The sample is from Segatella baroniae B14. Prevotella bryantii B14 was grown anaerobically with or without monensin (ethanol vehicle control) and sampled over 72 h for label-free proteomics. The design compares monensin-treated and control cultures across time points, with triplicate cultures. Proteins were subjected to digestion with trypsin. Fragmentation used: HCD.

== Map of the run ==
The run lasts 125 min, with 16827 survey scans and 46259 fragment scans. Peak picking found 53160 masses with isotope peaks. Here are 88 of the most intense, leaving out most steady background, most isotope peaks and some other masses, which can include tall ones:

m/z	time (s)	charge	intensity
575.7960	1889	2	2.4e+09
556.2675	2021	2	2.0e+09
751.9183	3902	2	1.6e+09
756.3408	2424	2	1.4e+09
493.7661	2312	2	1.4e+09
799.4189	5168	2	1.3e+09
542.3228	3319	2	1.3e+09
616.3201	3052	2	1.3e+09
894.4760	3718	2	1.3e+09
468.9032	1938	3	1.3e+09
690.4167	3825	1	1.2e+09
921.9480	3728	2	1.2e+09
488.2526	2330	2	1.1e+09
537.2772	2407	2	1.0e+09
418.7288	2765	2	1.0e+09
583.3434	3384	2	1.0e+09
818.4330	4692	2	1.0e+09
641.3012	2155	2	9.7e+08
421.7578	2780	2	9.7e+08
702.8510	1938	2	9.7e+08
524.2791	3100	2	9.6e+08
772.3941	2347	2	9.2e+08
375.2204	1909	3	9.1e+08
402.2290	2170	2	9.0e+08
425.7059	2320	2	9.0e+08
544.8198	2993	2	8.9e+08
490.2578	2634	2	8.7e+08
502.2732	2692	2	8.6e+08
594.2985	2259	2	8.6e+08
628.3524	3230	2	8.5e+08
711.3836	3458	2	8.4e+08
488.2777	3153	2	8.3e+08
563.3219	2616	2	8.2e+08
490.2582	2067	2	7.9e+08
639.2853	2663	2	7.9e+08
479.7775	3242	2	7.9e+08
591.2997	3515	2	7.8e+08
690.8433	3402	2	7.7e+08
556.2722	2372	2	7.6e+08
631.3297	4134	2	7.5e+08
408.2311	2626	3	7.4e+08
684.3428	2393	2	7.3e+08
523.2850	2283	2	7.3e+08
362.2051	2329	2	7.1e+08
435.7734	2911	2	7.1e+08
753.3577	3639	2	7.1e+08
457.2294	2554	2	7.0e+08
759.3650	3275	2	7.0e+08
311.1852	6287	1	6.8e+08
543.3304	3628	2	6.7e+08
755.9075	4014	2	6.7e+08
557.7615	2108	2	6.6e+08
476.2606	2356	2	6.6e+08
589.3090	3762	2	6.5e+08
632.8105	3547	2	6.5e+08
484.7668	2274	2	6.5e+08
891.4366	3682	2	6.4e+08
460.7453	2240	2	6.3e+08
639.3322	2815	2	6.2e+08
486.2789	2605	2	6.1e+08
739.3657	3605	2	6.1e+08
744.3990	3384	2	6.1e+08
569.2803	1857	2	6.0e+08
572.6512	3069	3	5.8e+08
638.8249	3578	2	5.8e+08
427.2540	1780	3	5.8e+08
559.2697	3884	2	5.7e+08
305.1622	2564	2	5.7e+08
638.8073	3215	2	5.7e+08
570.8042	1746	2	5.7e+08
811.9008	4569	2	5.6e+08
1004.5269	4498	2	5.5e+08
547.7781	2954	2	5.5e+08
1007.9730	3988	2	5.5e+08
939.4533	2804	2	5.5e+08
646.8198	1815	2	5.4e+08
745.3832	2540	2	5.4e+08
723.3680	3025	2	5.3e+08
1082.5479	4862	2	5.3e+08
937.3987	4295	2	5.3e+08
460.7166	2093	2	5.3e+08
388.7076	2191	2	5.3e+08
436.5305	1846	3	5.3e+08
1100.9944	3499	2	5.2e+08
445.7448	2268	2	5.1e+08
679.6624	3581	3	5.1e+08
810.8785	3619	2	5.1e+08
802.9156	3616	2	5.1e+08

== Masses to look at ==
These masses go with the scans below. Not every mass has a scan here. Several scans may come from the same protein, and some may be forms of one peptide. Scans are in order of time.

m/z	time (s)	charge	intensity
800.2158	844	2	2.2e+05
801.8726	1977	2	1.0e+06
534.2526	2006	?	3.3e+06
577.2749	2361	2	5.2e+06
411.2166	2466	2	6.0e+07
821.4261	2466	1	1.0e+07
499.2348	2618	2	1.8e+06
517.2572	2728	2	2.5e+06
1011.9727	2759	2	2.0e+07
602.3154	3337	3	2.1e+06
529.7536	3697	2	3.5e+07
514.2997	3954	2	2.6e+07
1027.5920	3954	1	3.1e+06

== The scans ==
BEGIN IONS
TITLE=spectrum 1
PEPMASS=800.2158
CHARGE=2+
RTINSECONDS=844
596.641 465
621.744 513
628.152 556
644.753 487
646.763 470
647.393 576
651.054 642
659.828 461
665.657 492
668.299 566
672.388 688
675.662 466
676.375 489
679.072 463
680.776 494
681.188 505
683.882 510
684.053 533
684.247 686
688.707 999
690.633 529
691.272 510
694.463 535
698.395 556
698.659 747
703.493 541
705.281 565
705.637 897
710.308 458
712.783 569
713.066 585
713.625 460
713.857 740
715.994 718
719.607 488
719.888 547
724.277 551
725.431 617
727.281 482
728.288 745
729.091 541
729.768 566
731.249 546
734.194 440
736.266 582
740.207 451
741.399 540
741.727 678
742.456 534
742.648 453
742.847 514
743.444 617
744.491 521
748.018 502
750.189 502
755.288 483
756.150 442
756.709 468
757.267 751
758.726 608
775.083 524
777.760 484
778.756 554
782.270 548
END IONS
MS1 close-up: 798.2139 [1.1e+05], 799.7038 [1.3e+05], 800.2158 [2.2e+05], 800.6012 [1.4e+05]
Top candidate: unknown

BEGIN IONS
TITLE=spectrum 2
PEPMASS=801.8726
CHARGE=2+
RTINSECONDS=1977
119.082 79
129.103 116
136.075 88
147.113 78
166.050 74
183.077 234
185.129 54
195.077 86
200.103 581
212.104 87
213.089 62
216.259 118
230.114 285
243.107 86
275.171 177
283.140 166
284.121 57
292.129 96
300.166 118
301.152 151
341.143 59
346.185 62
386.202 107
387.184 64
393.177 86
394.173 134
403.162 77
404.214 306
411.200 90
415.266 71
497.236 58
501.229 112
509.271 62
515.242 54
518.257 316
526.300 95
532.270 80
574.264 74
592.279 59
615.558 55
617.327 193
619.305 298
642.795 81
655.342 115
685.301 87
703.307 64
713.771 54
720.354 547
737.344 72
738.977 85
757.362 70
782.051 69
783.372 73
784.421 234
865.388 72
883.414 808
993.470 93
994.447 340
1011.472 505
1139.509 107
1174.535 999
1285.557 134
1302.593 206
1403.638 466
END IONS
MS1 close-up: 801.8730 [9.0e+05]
Top candidate: AQTQYQYTSQEGAK (99%)
Ions assigned: y1-H2O = 129.103, immonium Y = 136.075, y1 = 147.113, b2-NH3 = 183.077, b2 = 200.103, int(QT-H2O) = 212.104, int(QT) = 230.114, y3 = 275.171, b3-H2O = 283.140, b3-NH3 = 284.121, int(QY) = 292.129, b3 = 301.152, y4-H2O = 386.202, y4-NH3 = 387.184, int(TQY) = 393.177, y4 = 404.214, b4-H2O = 411.200, y9-H2O^2 = 497.236, y5-NH3 = 515.242, y5 = 532.270, b5-H2O = 574.264, b5 = 592.279, y6 = 619.305, y11-H2O^2 = 642.795, b6-NH3 = 703.307, y7 = 720.354, b7-H2O = 865.388, y8 = 883.414, y9-H2O = 993.470, y9-NH3 = 994.447, y9 = 1011.472, y10 = 1174.535, y11-NH3 = 1285.557, y11 = 1302.593, y12 = 1403.638

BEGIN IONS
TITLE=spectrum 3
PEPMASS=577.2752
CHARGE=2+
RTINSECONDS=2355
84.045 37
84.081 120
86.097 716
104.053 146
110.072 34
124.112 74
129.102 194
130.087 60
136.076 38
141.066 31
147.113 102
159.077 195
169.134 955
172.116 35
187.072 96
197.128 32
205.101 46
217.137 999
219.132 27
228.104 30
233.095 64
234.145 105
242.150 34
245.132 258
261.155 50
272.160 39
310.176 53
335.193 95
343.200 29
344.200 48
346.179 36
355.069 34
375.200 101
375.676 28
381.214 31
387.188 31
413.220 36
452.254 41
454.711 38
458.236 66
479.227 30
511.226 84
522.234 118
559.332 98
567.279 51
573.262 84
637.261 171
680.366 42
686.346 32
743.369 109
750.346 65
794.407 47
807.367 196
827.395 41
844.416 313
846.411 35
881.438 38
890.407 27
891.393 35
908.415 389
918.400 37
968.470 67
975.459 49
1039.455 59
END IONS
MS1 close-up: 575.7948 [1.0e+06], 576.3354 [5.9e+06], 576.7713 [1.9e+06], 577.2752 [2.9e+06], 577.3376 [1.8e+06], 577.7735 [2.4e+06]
Top candidate: not identified

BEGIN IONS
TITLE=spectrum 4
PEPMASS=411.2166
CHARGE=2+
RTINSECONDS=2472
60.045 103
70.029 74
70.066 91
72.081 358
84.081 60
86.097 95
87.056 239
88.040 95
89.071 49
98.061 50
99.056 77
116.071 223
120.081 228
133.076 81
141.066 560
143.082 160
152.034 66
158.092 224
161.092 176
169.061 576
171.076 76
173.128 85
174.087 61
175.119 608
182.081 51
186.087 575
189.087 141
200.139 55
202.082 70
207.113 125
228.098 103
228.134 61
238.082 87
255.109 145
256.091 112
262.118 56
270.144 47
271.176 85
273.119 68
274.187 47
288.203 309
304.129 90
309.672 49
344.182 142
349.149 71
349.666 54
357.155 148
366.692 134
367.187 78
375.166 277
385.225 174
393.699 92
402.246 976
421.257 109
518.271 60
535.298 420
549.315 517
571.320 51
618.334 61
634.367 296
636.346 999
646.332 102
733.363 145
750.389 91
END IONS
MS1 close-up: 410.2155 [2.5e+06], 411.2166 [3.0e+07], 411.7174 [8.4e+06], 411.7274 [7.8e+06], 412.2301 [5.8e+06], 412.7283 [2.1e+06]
Top candidate: ANSFNLR (99%)
Ions assigned: immonium S = 60.045, immonium L/I = 86.097, immonium N = 87.056, immonium F = 120.081, a2 = 158.092, b2-NH3 = 169.061, int(NS-CO) = 174.087, y1 = 175.119, b2 = 186.087, int(NL-CO) = 200.139, int(NS) = 202.082, int(NL) = 228.134, b3-H2O = 255.109, b3-NH3 = 256.091, int(FN) = 262.118, y2-NH3 = 271.176, b3 = 273.119, y2 = 288.203, y5-H2O^2 = 309.672, int(NSF) = 349.149, y6-H2O^2 = 366.692, y6-NH3^2 = 367.187, y3 = 402.246, y4 = 549.315, y5-H2O = 618.334, y5 = 636.346, y6-NH3 = 733.363, y6 = 750.389

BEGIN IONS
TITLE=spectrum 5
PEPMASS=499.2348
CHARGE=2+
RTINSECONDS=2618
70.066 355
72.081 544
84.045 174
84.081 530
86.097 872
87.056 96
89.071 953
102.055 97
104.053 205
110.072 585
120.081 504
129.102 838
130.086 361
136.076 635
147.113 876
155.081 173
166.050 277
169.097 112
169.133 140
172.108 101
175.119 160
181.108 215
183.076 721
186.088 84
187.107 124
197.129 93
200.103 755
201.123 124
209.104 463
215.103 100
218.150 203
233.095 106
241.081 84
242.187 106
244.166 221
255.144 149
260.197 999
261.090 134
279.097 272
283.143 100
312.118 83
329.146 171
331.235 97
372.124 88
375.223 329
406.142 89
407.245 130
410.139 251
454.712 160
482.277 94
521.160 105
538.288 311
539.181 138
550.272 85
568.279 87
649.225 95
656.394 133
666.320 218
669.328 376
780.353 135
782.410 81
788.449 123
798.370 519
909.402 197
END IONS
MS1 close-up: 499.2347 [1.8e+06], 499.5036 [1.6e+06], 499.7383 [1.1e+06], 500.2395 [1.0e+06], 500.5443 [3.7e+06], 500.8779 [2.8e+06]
Top candidate: AQEMYDLK (99%)
Ions assigned: immonium E-H2O = 84.045, immonium K-NH3 = 84.081, immonium L/I = 86.097, immonium E = 102.055, immonium M = 104.053, y1-H2O = 129.102, y1-NH3 = 130.086, immonium Y = 136.076, y1 = 147.113, a2 = 172.108, b2-NH3 = 183.076, b2 = 200.103, int(EM-CO) = 233.095, y2-H2O = 242.187, y2 = 260.197, int(EM) = 261.090, int(YD) = 279.097, b3-NH3 = 312.118, b3 = 329.146, y3 = 375.223, int(MYD) = 410.139, y7-H2O^2 = 454.712, y4 = 538.288, int(EMYD) = 539.181, y5 = 669.328, y6-H2O = 780.353, y6 = 798.370, y7-NH3 = 909.402

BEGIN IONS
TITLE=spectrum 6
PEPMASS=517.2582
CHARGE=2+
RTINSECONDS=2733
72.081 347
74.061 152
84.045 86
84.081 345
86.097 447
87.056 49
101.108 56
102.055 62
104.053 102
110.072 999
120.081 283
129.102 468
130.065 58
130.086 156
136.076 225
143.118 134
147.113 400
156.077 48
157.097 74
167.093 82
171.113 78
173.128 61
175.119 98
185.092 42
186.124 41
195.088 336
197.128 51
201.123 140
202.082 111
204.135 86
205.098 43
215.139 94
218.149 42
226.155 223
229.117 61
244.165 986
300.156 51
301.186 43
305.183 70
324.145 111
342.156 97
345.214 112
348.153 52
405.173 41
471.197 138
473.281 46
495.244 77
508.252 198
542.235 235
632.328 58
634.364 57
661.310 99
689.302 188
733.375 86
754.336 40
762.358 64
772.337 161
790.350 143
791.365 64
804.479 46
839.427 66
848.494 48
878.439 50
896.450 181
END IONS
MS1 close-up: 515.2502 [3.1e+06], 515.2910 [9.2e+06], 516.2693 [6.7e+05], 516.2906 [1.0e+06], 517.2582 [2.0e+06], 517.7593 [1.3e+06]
Top candidate: HGFEAFTPK (99%)
Ions assigned: immonium T = 74.061, immonium E-H2O = 84.045, immonium K-NH3 = 84.081, immonium K = 101.108, immonium E = 102.055, immonium H = 110.072, immonium F = 120.081, y1-H2O = 129.102, y1-NH3 = 130.086, y1 = 147.113, a2 = 167.093, b2 = 195.088, int(GF) = 205.098, y2-H2O = 226.155, y2 = 244.165, b3-H2O = 324.145, b3 = 342.156, y3 = 345.214, int(FEA) = 348.153, int(GFEA) = 405.173, b4 = 471.197, prec-H2O^2 = 508.252, b5 = 542.235, a6 = 661.310, b6 = 689.302, a7 = 762.358, b7-H2O = 772.337, b7 = 790.350, y7 = 839.427, y8-H2O = 878.439, y8 = 896.450

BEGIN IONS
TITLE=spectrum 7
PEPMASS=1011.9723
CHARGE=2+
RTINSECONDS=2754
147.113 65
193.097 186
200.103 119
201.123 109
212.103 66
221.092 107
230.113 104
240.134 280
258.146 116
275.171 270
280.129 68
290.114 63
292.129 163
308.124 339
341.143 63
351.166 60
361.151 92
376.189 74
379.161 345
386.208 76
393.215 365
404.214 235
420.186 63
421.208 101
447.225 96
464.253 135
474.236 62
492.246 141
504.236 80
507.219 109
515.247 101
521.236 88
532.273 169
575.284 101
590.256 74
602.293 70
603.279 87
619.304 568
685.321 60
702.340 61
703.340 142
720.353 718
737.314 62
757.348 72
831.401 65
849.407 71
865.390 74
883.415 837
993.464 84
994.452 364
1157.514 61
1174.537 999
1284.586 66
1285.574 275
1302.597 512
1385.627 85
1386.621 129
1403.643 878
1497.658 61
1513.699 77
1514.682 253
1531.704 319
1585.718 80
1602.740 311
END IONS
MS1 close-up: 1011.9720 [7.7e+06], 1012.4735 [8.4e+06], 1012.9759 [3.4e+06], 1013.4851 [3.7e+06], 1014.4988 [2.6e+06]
Compared with scan 2, the neutral mass is about 420.20 Da heavier. Recurring here: scan 2's y4, y5, y6, y7, y8, y10, y11 and y12.
Top candidate: LSGYAQTQYQYTSQEGAK (99%)
Ions assigned: y1 = 147.113, int(GY-CO) = 193.097, int(AQ) = 200.103, b2 = 201.123, int(QT-H2O) = 212.103, int(GY) = 221.092, int(QT) = 230.113, b3-H2O = 240.134, b3 = 258.146, y3 = 275.171, int(SGY-H2O) = 290.114, int(QY) = 292.129, int(SGY) = 308.124, int(SGYA) = 379.161, y4-H2O = 386.208, a4 = 393.215, y4 = 404.214, int(QYQ) = 420.186, b4 = 421.208, a5 = 464.253, b5-H2O = 474.236, b5 = 492.246, y5-NH3 = 515.247, int(QTQY) = 521.236, y5 = 532.273, b6-H2O = 602.293, b6-NH3 = 603.279, y6 = 619.304, y7-H2O = 702.340, b7-H2O = 703.340, y7 = 720.353, y13-H2O^2 = 757.348, b8-H2O = 831.401, b8 = 849.407, y8 = 883.415, y9-H2O = 993.464, y10-NH3 = 1157.514, y10 = 1174.537, y11-H2O = 1284.586, b11-H2O = 1285.574, y11 = 1302.597, y12-H2O = 1385.627, b12-H2O = 1386.621, y12 = 1403.643, y13-H2O = 1513.699, y13-NH3 = 1514.682, y13 = 1531.704, y14-NH3 = 1585.718, y14 = 1602.740

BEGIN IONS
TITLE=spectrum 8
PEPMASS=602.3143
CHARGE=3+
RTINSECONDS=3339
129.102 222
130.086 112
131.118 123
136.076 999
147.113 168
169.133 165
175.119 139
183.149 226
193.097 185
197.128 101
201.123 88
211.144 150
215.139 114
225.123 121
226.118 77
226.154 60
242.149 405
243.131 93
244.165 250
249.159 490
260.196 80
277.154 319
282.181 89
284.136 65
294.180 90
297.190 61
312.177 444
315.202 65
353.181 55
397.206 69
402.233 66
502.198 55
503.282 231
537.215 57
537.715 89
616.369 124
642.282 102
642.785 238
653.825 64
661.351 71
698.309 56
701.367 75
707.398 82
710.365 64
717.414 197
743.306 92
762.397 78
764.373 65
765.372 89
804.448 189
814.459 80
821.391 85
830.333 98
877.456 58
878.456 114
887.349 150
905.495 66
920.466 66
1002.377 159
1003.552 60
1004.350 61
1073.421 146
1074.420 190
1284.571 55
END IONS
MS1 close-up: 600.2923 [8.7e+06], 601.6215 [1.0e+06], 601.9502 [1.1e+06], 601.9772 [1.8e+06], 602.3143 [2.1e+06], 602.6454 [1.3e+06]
Top candidate: IQLQMNGNTSTLTSAPK selected as M+1 (95%)
Ions assigned: y1-H2O = 129.102, y1-NH3 = 130.086, y1 = 147.113, b2-NH3 = 225.123, y2-H2O = 226.154, b2 = 242.149, y2 = 244.165, y3-H2O = 297.190, y3 = 315.202, y4 = 402.233, y5 = 503.282, y6 = 616.369, b6-H2O = 710.365, y7 = 717.414, y8 = 804.448, y9 = 905.495

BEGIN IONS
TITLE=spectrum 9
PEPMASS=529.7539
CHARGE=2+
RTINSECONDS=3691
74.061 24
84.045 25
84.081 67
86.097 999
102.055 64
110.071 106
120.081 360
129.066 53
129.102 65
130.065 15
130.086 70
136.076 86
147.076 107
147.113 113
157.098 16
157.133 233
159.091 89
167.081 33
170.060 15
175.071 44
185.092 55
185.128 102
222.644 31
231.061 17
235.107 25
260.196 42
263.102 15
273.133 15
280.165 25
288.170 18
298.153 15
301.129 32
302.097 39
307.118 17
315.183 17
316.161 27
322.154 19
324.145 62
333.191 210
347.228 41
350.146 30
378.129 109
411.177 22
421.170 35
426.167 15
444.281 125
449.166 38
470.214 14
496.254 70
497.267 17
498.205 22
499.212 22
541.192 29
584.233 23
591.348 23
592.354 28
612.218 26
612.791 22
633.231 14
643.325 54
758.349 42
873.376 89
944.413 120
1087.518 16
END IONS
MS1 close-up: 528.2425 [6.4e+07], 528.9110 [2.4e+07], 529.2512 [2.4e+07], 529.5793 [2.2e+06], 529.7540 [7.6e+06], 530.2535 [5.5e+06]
Top candidate: IADDFYWK selected as M+1 (99%)
Ions assigned: immonium K-NH3 = 84.081, immonium L/I = 86.097, immonium F = 120.081, y1-H2O = 129.102, y1-NH3 = 130.086, immonium Y = 136.076, y1 = 147.113, a2 = 157.133, immonium W = 159.091, b2 = 185.128, int(DD) = 231.061, int(DF-CO) = 235.107, int(DF) = 263.102, int(ADD) = 302.097, y2-H2O = 315.183, y2-NH3 = 316.161, y2 = 333.191, int(DDF) = 378.129, int(DFY) = 426.167, int(ADDF) = 449.166, y3 = 496.254, int(DDFY) = 541.192, y4 = 643.325, y5 = 758.349, y6 = 873.376, y7 = 944.413

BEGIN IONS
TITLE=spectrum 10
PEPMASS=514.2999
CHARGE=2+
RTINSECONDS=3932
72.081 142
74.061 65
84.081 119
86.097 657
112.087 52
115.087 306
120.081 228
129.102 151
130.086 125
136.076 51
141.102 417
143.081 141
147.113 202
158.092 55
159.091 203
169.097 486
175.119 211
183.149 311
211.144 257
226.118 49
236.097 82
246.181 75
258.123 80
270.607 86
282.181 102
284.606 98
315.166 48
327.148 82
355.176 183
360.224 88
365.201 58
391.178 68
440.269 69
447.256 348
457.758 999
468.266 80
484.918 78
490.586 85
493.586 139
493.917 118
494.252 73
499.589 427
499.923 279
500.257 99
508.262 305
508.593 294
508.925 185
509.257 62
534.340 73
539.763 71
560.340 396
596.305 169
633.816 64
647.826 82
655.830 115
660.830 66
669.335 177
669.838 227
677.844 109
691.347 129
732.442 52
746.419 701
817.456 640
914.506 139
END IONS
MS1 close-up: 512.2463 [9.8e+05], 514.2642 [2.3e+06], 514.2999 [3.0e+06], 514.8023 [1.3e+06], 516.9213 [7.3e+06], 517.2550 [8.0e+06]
Top candidate: LPAWLSNVK (99%)
Ions assigned: immonium V = 72.081, immonium K-NH3 = 84.081, immonium L/I = 86.097, y1-H2O = 129.102, y1-NH3 = 130.086, int(PA-CO) = 141.102, y1 = 147.113, immonium W = 159.091, int(PA) = 169.097, a2 = 183.149, b2 = 211.144, y2 = 246.181, int(AW) = 258.123, b3 = 282.181, int(LSN) = 315.166, int(PAW) = 355.176, y3 = 360.224, y6-NH3^2 = 365.201, y4 = 447.256, y8^2 = 457.758, y5 = 560.340, int(PAWLSN) = 669.335, y6 = 746.419, y7 = 817.456, y8 = 914.506

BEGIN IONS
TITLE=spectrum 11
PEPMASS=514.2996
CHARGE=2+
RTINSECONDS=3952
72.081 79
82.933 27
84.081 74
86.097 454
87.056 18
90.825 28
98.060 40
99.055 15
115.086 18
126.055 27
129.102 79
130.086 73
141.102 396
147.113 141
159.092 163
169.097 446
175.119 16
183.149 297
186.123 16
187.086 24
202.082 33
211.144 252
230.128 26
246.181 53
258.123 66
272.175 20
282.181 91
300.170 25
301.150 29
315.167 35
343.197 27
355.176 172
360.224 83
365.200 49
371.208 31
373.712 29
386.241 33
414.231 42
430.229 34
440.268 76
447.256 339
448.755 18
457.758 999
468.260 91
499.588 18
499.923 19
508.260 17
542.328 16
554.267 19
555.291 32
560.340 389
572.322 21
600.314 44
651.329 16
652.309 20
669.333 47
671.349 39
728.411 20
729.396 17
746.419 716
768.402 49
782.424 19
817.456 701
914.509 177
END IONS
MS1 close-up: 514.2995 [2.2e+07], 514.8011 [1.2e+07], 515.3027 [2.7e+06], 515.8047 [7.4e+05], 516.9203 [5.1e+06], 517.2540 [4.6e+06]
The same precursor as scan 10 and at about the same time. Shared peaks include that scan's y2, y3, y4, y5, y6, y7, y8 and y8^2.
Top candidate: LPAWLSNVK (99%)
Ions assigned: immonium V = 72.081, immonium K-NH3 = 84.081, immonium L/I = 86.097, immonium N = 87.056, y1-H2O = 129.102, y1-NH3 = 130.086, int(PA-CO) = 141.102, y1 = 147.113, immonium W = 159.092, int(PA) = 169.097, a2 = 183.149, int(SN) = 202.082, b2 = 211.144, int(AW-CO) = 230.128, y2 = 246.181, int(AW) = 258.123, int(WL-CO) = 272.175, b3 = 282.181, int(WL) = 300.170, int(SNV) = 301.150, int(LSN) = 315.167, y3-NH3 = 343.197, int(PAW) = 355.176, y3 = 360.224, y6-NH3^2 = 365.200, int(AWL) = 371.208, y6^2 = 373.712, int(LSNV) = 414.231, y4-NH3 = 430.229, a4 = 440.268, y4 = 447.256, y8-H2O^2 = 448.755, y8^2 = 457.758, b4 = 468.260, y5-H2O = 542.328, int(PAWLS) = 555.291, y5 = 560.340, int(PAWLSN) = 669.333, y6-H2O = 728.411, y6-NH3 = 729.396, y6 = 746.419, b7 = 782.424, y7 = 817.456, y8 = 914.509

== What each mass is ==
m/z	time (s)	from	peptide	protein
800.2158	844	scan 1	no label	-
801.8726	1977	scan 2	AQTQYQYTSQEGAK	OprO/OprP family protein (D8DWY9)
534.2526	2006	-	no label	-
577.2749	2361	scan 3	no label	-
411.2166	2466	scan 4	ANSFNLR	OprO/OprP family protein (D8DWY9)
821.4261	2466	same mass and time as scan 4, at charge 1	ANSFNLR	OprO/OprP family protein (D8DWY9)
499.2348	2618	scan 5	AQEMYDLK	Uncharacterized protein (D8DW78)
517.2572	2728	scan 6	HGFEAFTPK	Uncharacterized protein (D8DW78)
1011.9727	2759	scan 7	LSGYAQTQYQYTSQEGAK	OprO/OprP family protein (D8DWY9)
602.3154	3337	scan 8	IQLQMNGNTSTLTSAPK selected as M+1	OprO/OprP family protein (D8DWY9)
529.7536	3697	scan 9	IADDFYWK selected as M+1	OprO/OprP family protein (D8DWY9)
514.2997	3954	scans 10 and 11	LPAWLSNVK	OprO/OprP family protein (D8DWY9)
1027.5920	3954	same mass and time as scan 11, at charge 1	LPAWLSNVK	OprO/OprP family protein (D8DWY9)

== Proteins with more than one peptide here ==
- Scans 2, 4, 7, 8, 9, 10 and 11: 6 peptides of OprO/OprP family protein (PBR_2217, D8DWY9, Segatella baroniae). These scans cover residues 23-56 and 66-90 of its 372 residues.
- Scans 5 and 6: 2 peptides of Uncharacterized protein (PBR_1789, D8DW78, Segatella baroniae). These scans cover residues 13-21 and 87-94 of its 244 residues.